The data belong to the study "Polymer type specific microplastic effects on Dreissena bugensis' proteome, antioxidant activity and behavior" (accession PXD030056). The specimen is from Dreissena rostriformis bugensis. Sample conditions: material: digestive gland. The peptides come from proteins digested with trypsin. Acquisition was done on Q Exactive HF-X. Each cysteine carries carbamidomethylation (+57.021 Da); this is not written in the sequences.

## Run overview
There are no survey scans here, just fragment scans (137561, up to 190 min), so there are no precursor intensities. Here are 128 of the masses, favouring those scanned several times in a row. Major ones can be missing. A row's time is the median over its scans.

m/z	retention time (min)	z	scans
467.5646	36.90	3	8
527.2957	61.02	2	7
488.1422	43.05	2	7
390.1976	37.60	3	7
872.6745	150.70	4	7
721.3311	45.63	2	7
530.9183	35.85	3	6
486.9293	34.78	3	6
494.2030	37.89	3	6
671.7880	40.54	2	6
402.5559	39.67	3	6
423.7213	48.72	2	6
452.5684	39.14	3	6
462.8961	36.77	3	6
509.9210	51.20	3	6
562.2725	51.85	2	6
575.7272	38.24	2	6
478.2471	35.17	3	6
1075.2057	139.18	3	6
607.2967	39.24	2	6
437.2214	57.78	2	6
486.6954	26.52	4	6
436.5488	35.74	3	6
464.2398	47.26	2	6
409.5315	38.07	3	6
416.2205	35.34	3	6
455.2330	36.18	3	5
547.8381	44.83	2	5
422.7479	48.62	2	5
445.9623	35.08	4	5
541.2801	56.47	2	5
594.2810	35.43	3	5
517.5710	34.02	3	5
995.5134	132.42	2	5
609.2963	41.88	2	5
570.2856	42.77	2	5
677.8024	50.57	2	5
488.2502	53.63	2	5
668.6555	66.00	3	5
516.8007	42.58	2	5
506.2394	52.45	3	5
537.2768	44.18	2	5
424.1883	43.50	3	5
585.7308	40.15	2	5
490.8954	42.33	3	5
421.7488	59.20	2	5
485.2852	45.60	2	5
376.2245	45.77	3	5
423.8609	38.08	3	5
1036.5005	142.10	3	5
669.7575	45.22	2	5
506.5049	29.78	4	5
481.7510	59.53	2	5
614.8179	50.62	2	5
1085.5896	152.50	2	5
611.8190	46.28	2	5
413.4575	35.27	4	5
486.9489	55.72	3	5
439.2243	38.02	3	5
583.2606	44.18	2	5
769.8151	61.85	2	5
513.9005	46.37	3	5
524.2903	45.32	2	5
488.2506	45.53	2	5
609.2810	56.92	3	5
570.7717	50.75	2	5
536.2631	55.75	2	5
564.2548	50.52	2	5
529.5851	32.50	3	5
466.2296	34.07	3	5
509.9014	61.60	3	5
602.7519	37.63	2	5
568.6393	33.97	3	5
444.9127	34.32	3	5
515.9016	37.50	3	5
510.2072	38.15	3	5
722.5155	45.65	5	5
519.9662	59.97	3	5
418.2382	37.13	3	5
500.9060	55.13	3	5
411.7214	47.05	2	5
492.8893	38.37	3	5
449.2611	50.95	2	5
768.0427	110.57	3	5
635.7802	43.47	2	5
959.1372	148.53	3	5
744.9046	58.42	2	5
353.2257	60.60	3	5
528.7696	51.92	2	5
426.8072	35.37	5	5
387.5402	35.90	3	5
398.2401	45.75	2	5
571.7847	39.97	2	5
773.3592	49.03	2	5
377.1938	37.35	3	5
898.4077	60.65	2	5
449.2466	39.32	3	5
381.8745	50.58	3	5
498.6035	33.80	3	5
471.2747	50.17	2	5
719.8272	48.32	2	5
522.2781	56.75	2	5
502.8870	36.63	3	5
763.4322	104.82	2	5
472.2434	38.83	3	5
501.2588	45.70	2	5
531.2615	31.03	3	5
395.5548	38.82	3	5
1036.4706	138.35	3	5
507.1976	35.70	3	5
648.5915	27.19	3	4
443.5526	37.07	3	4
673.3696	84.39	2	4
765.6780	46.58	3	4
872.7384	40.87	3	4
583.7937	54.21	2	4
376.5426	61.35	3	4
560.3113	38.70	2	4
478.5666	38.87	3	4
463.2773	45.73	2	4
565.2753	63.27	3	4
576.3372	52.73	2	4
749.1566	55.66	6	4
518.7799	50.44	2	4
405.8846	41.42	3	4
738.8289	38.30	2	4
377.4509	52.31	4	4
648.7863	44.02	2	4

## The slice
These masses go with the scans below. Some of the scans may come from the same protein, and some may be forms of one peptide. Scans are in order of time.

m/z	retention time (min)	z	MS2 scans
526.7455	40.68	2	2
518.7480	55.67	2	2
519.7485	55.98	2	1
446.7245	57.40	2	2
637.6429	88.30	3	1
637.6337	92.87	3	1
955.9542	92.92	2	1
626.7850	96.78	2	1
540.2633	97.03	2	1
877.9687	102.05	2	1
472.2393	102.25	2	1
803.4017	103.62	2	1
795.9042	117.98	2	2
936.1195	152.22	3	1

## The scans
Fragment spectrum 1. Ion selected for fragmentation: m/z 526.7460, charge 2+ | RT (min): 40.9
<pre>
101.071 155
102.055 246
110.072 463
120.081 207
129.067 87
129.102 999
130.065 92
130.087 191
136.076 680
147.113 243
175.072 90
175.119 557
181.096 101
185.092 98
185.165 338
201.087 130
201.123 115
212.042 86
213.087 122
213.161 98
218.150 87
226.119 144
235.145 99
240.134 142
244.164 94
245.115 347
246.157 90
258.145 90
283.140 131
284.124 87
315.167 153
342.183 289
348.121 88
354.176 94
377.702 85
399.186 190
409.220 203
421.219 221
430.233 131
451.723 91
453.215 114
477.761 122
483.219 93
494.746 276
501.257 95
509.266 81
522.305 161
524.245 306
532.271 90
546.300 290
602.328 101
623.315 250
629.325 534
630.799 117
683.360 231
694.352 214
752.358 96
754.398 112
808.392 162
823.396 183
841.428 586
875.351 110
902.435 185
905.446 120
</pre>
Top candidate: M[+15.9949]PNGDIYAR - 0.99
Protein: N-acyl-aliphatic-L-amino acid amidohydrolase (DPMN_118099, A0A9D4GJG0, Dreissena polymorpha)
What each peak is: imm. Y (136.076); y1+ (175.119); b2-CH4SO+ (181.096); y2+ (246.157); y3+ (409.220); precursor-CH4SO++ (494.746); y4+ (522.305); y6+ (694.352); y7+ (808.392); y8+ (905.446)

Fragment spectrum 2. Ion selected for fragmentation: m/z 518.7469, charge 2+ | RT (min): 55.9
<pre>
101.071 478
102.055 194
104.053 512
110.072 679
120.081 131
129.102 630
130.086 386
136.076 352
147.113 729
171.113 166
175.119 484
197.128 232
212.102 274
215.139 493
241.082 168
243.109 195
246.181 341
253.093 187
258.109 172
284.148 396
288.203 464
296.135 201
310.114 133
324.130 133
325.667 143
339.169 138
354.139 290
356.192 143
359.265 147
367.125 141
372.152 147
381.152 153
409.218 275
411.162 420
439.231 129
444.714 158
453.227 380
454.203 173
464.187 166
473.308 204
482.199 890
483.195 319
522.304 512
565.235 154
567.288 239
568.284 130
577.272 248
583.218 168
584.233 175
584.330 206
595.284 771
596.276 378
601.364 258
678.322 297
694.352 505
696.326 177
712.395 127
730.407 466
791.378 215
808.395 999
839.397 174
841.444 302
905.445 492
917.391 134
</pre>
Relative to scan 1, this peptide measures about 16.00 Da lighter. The peaks in common include scan 1's y1+, y3+, y4+, y6+, y7+ and y8+.
Top candidate: MPNGDIYAR - 0.99
Protein: N-acyl-aliphatic-L-amino acid amidohydrolase (DPMN_118099, A0A9D4GJG0, Dreissena polymorpha)
What each peak is: imm. M (104.053); imm. Y (136.076); y1+ (175.119); y6-NH3++ (339.169); y3+ (409.218); y8-NH3++ (444.714); y8++ (453.227); y4+ (522.304); y6+ (694.352); y7+ (808.395); y8+ (905.445)
Looks chimeric with: TGHDALTQEQNLVK, charge 3, m/z 518.60; its peaks: y1+ (147.113); y2+ (246.181); b3+ (296.135); y3+ (359.265); b4+ (411.162); y4+ (473.308); b5+ (482.199); b6+ (595.284); y5+ (601.364); y6+ (730.407)

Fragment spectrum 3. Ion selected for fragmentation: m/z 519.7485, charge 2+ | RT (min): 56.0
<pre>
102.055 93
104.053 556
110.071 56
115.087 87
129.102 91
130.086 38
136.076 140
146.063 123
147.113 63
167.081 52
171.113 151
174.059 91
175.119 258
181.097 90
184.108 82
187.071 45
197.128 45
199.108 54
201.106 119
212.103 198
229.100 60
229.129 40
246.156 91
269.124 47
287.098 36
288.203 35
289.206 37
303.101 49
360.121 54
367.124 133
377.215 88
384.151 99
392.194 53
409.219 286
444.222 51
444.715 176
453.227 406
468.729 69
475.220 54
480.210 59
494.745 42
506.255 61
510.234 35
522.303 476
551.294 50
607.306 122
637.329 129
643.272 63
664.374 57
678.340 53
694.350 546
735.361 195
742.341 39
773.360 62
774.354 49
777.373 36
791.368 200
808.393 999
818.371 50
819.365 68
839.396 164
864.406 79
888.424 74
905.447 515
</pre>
Top candidate: MPNGDIYAR selected as M+2 - 0.99
Protein: N-acyl-aliphatic-L-amino acid amidohydrolase (DPMN_118099, A0A9D4GJG0, Dreissena polymorpha)
What each peak is: imm. M (104.053); imm. Y (136.076); y1+ (175.119); internal PN-CO (184.108); a2+ (201.106); internal PN (212.103); b2+ (229.100); y2-NH3+ (229.129); y2+ (246.156); internal PNG (269.124); internal NGD (287.098); internal PNGD (384.151); y3-NH3+ (392.194); y3+ (409.219); y8-H2O++ (444.222); y8-NH3++ (444.715); y8++ (453.227); precursor-NH3++ (510.234); y4+ (522.303); y5+ (637.329); y6+ (694.350); y7-NH3+ (791.368); y7+ (808.393); y8-NH3+ (888.424); y8+ (905.447)

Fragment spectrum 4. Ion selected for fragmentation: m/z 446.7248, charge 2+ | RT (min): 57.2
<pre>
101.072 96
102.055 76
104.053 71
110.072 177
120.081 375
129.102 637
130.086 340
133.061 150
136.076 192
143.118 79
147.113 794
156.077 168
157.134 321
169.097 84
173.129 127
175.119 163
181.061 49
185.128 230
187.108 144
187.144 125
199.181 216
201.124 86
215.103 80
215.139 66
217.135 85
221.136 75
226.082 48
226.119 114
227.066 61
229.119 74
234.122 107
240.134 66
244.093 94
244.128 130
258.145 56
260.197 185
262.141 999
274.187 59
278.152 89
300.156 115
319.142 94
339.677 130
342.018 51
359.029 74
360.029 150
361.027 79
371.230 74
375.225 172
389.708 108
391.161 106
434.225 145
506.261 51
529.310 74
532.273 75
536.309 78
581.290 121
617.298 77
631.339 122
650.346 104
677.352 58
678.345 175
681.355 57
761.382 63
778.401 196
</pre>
Top candidate: VDPFSAEK - 0.99
Protein: a variant or close relative of N-acyl-aliphatic-L-amino acid amidohydrolase (DPMN_118099, A0A9D4GJG0, Dreissena polymorpha)
What each peak is: imm. E (102.055); imm. F (120.081); y1-H2O+ (129.102); y1-NH3+ (130.086); y1+ (147.113); a2+ (187.108); b2+ (215.103); y2-H2O+ (258.145); y6++ (339.677); y4+ (434.225); y5+ (581.290); b6+ (617.298); y6+ (678.345)

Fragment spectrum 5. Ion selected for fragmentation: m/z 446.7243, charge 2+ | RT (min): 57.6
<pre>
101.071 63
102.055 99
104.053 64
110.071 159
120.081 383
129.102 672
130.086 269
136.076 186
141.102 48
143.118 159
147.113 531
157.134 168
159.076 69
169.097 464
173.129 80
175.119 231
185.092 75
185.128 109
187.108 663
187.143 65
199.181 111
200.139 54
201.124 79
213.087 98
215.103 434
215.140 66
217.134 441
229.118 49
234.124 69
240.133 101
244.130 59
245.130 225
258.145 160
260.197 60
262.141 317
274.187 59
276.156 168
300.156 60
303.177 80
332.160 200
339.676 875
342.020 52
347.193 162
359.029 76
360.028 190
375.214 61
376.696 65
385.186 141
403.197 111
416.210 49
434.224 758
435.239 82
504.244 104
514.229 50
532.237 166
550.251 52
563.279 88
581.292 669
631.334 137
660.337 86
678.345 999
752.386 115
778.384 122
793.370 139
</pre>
Same precursor as scan 4 and at about the same time. Recurring here: scan 4's b2+, y1+, y4+, y5+, y6+ and y6++.
Top candidate: VDPFSAEK - 0.99
Protein: a variant or close relative of N-acyl-aliphatic-L-amino acid amidohydrolase (DPMN_118099, A0A9D4GJG0, Dreissena polymorpha)
What each peak is: imm. E (102.055); imm. F (120.081); y1-H2O+ (129.102); y1-NH3+ (130.086); y1+ (147.113); internal SA (159.076); internal DP-CO (185.092); a2+ (187.108); internal DP (213.087); b2+ (215.103); internal PF-CO (217.134); internal PF (245.130); y2-H2O+ (258.145); y2+ (276.156); internal PFS (332.160); y6++ (339.676); y3+ (347.193); internal PFSA (403.197); y4-H2O+ (416.210); y4+ (434.224); internal PFSAE (532.237); y5-H2O+ (563.279); y5+ (581.292); y6-H2O+ (660.337); y6+ (678.345); y7+ (793.370)

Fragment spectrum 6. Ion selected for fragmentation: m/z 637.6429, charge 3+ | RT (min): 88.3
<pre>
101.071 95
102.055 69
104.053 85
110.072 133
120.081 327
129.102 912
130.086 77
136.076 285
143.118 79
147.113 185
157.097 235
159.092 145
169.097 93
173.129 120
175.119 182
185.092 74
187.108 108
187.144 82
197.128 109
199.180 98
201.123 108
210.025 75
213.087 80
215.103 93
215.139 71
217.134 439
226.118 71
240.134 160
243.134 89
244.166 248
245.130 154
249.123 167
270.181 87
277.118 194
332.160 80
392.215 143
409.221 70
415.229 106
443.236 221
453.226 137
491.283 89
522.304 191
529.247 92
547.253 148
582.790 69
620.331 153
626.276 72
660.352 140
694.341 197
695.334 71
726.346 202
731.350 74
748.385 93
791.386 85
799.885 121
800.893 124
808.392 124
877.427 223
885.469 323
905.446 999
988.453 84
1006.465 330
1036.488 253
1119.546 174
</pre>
Top candidate: VDPFSAEKMPNGDIYAR selected as M+1 - 0.99
Protein: a variant or close relative of N-acyl-aliphatic-L-amino acid amidohydrolase (DPMN_118099, A0A9D4GJG0, Dreissena polymorpha)
What each peak is: imm. E (102.055); imm. M (104.053); imm. F (120.081); imm. Y (136.076); y1+ (175.119); a2+ (187.108); b2+ (215.103); internal PFS (332.160); y3+ (409.221); y8++ (453.226); y4+ (522.304); y10++ (582.790); y13++ (726.346); y14++ (799.885); y7+ (808.392); y8+ (905.446); b9-NH3+ (988.453); y9+ (1036.488)

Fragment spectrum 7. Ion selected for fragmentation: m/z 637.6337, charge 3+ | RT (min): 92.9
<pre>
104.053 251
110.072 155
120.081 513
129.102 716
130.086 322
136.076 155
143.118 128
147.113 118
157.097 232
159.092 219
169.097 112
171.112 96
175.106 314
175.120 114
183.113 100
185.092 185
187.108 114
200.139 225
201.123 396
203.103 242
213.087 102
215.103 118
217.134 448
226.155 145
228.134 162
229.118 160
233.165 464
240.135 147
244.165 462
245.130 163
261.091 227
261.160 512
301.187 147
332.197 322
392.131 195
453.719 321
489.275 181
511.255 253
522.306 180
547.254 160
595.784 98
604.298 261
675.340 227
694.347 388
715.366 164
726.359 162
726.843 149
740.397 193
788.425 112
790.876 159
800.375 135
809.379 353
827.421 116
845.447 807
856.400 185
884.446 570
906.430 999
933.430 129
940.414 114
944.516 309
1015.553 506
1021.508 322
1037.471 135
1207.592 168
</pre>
Relative to scan 2, this peptide measures about 874.40 Da heavier. Shared peaks include scan 2's y1+, y4+ and y6+.
Top candidate: VDPFSAEKMPN[+0.9840]GDIYAR - 0.99
Protein: a variant or close relative of N-acyl-aliphatic-L-amino acid amidohydrolase (DPMN_118099, A0A9D4GJG0, Dreissena polymorpha)
What each peak is: imm. M (104.053); imm. F (120.081); imm. Y (136.076); y1+ (175.120); a2+ (187.108); b2+ (215.103); y8++ (453.719); y4+ (522.306); y6+ (694.347); y13++ (726.843); y14++ (800.375); y7+ (809.379); y8+ (906.430); y9+ (1037.471)

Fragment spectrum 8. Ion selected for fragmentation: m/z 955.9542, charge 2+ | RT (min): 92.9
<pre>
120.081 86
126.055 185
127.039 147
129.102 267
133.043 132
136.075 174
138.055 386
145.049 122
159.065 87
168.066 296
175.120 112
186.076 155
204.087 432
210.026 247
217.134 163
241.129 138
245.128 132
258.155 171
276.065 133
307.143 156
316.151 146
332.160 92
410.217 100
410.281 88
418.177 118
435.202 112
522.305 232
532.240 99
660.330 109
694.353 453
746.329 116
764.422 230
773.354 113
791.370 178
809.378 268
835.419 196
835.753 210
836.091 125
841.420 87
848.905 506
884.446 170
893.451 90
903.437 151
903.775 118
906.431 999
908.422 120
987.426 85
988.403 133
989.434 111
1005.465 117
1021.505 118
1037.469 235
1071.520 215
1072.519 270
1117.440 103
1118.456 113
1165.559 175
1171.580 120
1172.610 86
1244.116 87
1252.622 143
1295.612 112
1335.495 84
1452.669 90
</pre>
Same neutral mass as scan 7, in a different charge state and at about the same time. The peaks in common include scan 7's y1+, y4+, y6+, y7+, y8+ and y9+.
Top candidate: VDPFSAEKMPN[+0.9840]GDIYAR - 0.99
Protein: a variant or close relative of N-acyl-aliphatic-L-amino acid amidohydrolase (DPMN_118099, A0A9D4GJG0, Dreissena polymorpha)
What each peak is: imm. F (120.081); imm. Y (136.075); y1+ (175.120); internal PFS (332.160); y4+ (522.305); internal PFSAE (532.240); internal PFSAEK (660.330); y6+ (694.353); b7+ (746.329); y7-H2O+ (791.370); y7+ (809.378); y15++ (848.905); y8+ (906.431); b9+ (1005.465); y9+ (1037.469); y10+ (1165.559); y13+ (1452.669)

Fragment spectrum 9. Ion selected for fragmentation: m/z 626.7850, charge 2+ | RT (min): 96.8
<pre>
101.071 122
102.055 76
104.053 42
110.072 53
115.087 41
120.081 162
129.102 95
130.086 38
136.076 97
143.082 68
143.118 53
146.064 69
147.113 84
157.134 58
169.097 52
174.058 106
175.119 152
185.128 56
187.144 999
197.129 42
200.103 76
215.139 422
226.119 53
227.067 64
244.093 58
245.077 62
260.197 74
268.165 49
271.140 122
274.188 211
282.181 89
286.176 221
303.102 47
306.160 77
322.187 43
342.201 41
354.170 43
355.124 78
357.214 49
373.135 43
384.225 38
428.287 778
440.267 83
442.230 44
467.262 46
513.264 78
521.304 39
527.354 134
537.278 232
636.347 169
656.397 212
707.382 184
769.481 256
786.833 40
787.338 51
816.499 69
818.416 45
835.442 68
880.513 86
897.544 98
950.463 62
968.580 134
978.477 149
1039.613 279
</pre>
Top candidate: [+42.0106]-MEDQAVTNFR - 0.99
Protein: N-acyl-aliphatic-L-amino acid amidohydrolase (DPMN_118099, A0A9D4GJG0, Dreissena polymorpha) (or a close relative)
What each peak is: imm. Q (101.071); imm. E (102.055); imm. M (104.053); imm. F (120.081); a1+ (146.064); b1+ (174.058); y1+ (175.119); b2+ (303.102); y2+ (322.187); y4+ (537.278); y5+ (636.347); y6+ (707.382); y7-NH3+ (818.416); y7+ (835.442); y8+ (950.463)

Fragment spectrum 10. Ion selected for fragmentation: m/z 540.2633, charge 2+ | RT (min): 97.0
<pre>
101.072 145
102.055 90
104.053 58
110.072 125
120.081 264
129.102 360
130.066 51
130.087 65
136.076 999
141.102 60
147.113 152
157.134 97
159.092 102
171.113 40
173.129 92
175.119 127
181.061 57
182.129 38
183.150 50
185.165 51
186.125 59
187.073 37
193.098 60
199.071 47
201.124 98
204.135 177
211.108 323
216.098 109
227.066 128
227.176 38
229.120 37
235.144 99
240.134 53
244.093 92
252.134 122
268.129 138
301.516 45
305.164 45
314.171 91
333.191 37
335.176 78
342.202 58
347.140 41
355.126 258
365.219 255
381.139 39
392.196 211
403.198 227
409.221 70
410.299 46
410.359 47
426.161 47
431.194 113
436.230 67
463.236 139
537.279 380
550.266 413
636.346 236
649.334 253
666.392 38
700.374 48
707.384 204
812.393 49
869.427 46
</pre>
Against scan 9, this peptide measures about 173.04 Da lighter. The peaks in common include scan 9's y1+, y4+, y5+ and y6+.
Top candidate: EDQAVTNFR - 0.90
Protein: N-acyl-aliphatic-L-amino acid amidohydrolase (DPMN_118099, A0A9D4GJG0, Dreissena polymorpha) (or a close relative)
What each peak is: imm. Q (101.072); a1+ (102.055); imm. F (120.081); y1+ (175.119); b2-H2O+ (227.066); y2-NH3+ (305.164); b3-H2O+ (355.126); y7-H2O++ (409.221); b4-H2O+ (426.161); y3+ (436.230); y4+ (537.279); y5+ (636.346); y6+ (707.384)

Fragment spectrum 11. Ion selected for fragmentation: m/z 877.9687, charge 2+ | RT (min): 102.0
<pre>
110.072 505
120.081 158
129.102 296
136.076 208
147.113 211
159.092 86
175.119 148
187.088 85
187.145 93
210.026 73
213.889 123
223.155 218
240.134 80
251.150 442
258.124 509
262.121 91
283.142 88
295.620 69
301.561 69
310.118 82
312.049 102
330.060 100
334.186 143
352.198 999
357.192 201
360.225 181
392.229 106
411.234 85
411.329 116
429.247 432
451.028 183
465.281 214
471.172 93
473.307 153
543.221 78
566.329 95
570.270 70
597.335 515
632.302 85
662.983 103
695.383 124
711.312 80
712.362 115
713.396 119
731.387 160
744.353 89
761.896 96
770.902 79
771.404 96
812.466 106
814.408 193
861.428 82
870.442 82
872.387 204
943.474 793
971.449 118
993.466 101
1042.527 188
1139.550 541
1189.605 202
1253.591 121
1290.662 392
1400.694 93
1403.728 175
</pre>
Top candidate: TIHLTFVPDEEIGGVK - 0.99
Protein: N-acyl-aliphatic-L-amino acid amidohydrolase (DPMN_118099, A0A9D4GJG0, Dreissena polymorpha)
What each peak is: imm. H (110.072); imm. F (120.081); y1-H2O+ (129.102); y1+ (147.113); a2+ (187.145); internal IH-CO (223.155); internal IH (251.150); b3-H2O+ (334.186); b3+ (352.198); y4+ (360.225); b4+ (465.281); internal PDEE (471.172); y5+ (473.307); b5+ (566.329); b6-H2O+ (695.383); b6+ (713.396); y7+ (731.387); y14-H2O++ (761.896); y14++ (770.902); y14++ 13C (771.404); b7+ (812.466); y9+ (943.474); y10+ (1042.527); y11+ (1189.605); y12+ (1290.662); y13+ (1403.728)

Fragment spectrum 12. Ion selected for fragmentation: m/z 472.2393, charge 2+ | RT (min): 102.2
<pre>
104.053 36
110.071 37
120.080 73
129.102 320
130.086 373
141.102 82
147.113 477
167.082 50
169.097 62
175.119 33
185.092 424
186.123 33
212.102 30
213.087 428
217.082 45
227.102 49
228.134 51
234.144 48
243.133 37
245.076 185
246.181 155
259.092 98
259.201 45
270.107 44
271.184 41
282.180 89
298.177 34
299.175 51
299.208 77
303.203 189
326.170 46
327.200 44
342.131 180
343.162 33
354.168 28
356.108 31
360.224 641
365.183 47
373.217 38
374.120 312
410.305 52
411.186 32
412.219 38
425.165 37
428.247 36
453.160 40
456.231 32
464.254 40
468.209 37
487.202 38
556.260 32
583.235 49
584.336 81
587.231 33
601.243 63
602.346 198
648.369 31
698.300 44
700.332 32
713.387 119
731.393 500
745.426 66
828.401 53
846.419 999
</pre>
Compared with scan 11, this peptide measures about 811.46 Da lighter. Recurring here: scan 11's y1+, y4+ and y7+.
Top candidate: PDEEIGGVK - 0.99
Protein: N-acyl-aliphatic-L-amino acid amidohydrolase (DPMN_118099, A0A9D4GJG0, Dreissena polymorpha)
What each peak is: y1-H2O+ (129.102); y1-NH3+ (130.086); y1+ (147.113); a2+ (185.092); b2+ (213.087); internal DE-CO (217.082); internal IGG (228.134); internal EI (243.133); internal DE (245.076); y2+ (246.181); internal EE (259.092); y3+ (303.203); b3+ (342.131); internal DEE-H2O (356.108); y4+ (360.224); internal DEE (374.120); b4-H2O+ (453.160); internal DEEI (487.202); y6-H2O+ (584.336); y6+ (602.346); b7+ (698.300); y7-H2O+ (713.387); y7+ (731.393); y8+ (846.419)

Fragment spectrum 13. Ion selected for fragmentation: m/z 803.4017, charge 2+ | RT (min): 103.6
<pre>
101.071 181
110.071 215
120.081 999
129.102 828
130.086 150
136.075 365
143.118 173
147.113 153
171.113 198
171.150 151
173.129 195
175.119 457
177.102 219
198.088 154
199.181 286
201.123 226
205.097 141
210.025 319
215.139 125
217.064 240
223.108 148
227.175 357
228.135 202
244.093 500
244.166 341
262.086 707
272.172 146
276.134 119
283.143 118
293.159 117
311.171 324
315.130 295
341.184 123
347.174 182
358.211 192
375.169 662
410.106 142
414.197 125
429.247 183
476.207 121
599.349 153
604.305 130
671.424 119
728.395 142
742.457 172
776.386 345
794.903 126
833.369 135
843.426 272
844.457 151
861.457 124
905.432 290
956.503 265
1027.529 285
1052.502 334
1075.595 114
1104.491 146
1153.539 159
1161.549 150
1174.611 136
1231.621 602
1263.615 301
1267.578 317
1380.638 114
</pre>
Top candidate: M[+15.9949]NIGFALDEGLANPK - 0.99
Protein: N-acyl-aliphatic-L-amino acid amidohydrolase (DPMN_118099, A0A9D4GJG0, Dreissena polymorpha)
What each peak is: imm. F (120.081); y1-H2O+ (129.102); y1-NH3+ (130.086); y1+ (147.113); b2-CH4SO+ (198.088); y2+ (244.166); b2+ (262.086); internal GFA (276.134); internal ANP (283.143); b3-CH4SO+ (311.171); y3-NH3+ (341.184); a3+ (347.174); y3+ (358.211); b3+ (375.169); y4+ (429.247); y6+ (599.349); y7+ (728.395); y8+ (843.426); y9+ (956.503); y10+ (1027.529); y11+ (1174.611); y12+ (1231.621)

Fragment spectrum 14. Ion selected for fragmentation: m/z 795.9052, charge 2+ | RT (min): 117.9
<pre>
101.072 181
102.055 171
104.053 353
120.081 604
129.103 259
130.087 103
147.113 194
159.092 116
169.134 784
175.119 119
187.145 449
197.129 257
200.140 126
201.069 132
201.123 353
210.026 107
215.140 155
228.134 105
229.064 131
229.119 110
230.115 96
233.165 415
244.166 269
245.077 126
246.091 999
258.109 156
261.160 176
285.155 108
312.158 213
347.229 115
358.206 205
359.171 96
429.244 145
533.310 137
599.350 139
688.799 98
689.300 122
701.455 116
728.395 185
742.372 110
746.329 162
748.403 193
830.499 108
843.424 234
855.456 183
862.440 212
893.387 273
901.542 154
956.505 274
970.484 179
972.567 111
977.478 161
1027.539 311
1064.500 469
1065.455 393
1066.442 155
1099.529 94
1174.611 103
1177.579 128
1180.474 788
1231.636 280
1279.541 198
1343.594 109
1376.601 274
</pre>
Top candidate: MNIGFALDEGLANPK selected as M+1 - 0.99
Protein: N-acyl-aliphatic-L-amino acid amidohydrolase (DPMN_118099, A0A9D4GJG0, Dreissena polymorpha)
What each peak is: imm. E (102.055); imm. M (104.053); imm. F (120.081); y1-H2O+ (129.103); y1-NH3+ (130.087); y1+ (147.113); b2-NH3+ (229.064); y2+ (244.166); b2+ (246.091); internal NIG (285.155); y3+ (358.206); b3+ (359.171); y4+ (429.244); y6+ (599.350); y7+ (728.395); y8+ (843.424); y9+ (956.505); y10+ (1027.539); y11+ (1174.611); y12+ (1231.636)

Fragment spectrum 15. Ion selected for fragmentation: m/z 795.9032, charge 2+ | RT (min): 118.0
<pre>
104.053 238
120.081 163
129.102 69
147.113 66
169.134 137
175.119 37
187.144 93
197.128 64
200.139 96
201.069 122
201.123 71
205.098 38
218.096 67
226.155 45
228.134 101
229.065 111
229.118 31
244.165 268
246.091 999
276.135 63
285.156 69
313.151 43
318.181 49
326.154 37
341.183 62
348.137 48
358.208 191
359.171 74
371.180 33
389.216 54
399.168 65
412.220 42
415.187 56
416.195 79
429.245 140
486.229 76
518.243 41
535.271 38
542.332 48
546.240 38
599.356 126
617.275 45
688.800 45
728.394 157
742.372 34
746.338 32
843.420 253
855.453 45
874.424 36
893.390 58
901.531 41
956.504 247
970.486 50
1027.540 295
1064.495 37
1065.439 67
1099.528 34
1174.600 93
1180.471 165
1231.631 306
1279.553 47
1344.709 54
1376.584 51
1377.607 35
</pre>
Top candidate: MNIGFALDEGLANPK selected as M+1 - 0.99
Protein: N-acyl-aliphatic-L-amino acid amidohydrolase (DPMN_118099, A0A9D4GJG0, Dreissena polymorpha)
What each peak is: imm. M (104.053); imm. F (120.081); y1-H2O+ (129.102); y1+ (147.113); internal NI-CO (200.139); internal LD-CO (201.123); internal GF (205.098); a2+ (218.096); y2-H2O+ (226.155); internal NI (228.134); b2-NH3+ (229.065); internal LD (229.118); y2+ (244.165); b2+ (246.091); internal GFA (276.135); internal NIG (285.156); internal IGF (318.181); y3-NH3+ (341.183); y3+ (358.208); b3+ (359.171); internal IGFA (389.216); b4-NH3+ (399.168); y4-NH3+ (412.220); b4+ (416.195); y4+ (429.245); y5+ (542.332); b5-NH3+ (546.240); y6+ (599.356); b6-NH3+ (617.275); y7+ (728.394); y8+ (843.420); y9+ (956.504); y10+ (1027.540); y11+ (1174.600); y12+ (1231.631); y13+ (1344.709)

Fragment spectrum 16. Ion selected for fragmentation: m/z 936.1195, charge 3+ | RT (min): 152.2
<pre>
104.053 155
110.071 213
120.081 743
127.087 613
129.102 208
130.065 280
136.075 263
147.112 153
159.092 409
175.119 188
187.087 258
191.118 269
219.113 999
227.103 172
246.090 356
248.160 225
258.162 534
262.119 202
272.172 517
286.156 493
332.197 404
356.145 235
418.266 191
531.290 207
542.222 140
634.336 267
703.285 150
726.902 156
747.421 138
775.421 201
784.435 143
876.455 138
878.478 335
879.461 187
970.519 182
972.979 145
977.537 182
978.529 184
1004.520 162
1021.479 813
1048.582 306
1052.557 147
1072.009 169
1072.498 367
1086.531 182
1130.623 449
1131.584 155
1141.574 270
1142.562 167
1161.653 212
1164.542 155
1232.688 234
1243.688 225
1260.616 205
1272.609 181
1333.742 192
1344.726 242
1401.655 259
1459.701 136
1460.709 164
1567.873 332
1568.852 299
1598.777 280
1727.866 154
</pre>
Top candidate: no reliable match

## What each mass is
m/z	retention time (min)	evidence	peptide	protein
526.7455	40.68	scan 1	M[+15.9949]PNGDIYAR	N-acyl-aliphatic-L-amino acid amidohydrolase (A0A9D4GJG0)
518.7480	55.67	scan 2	MPNGDIYAR	N-acyl-aliphatic-L-amino acid amidohydrolase (A0A9D4GJG0)
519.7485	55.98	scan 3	MPNGDIYAR selected as M+2	N-acyl-aliphatic-L-amino acid amidohydrolase (A0A9D4GJG0)
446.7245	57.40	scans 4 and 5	VDPFSAEK	a variant or close relative of N-acyl-aliphatic-L-amino acid amidohydrolase (A0A9D4GJG0)
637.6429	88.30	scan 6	VDPFSAEKMPNGDIYAR selected as M+1	a variant or close relative of N-acyl-aliphatic-L-amino acid amidohydrolase (A0A9D4GJG0)
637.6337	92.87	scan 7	VDPFSAEKMPN[+0.9840]GDIYAR	a variant or close relative of N-acyl-aliphatic-L-amino acid amidohydrolase (A0A9D4GJG0)
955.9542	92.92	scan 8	VDPFSAEKMPN[+0.9840]GDIYAR	a variant or close relative of N-acyl-aliphatic-L-amino acid amidohydrolase (A0A9D4GJG0)
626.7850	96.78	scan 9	[+42.0106]-MEDQAVTNFR	N-acyl-aliphatic-L-amino acid amidohydrolase (A0A9D4GJG0) (or a close relative)
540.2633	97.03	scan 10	EDQAVTNFR	N-acyl-aliphatic-L-amino acid amidohydrolase (A0A9D4GJG0) (or a close relative)
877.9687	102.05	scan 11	TIHLTFVPDEEIGGVK	N-acyl-aliphatic-L-amino acid amidohydrolase (A0A9D4GJG0)
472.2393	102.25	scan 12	PDEEIGGVK	N-acyl-aliphatic-L-amino acid amidohydrolase (A0A9D4GJG0)
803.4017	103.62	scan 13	M[+15.9949]NIGFALDEGLANPK	N-acyl-aliphatic-L-amino acid amidohydrolase (A0A9D4GJG0)
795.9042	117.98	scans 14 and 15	MNIGFALDEGLANPK selected as M+1	N-acyl-aliphatic-L-amino acid amidohydrolase (A0A9D4GJG0)
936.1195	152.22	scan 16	unknown	-

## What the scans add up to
- Scans 1, 2, 3, 4, 5, 6, 7, 8, 9, 10, 11, 12, 13, 14 and 15: 8 peptides of N-acyl-aliphatic-L-amino acid amidohydrolase (DPMN_118099, A0A9D4GJG0, Dreissena polymorpha) or of its close relatives.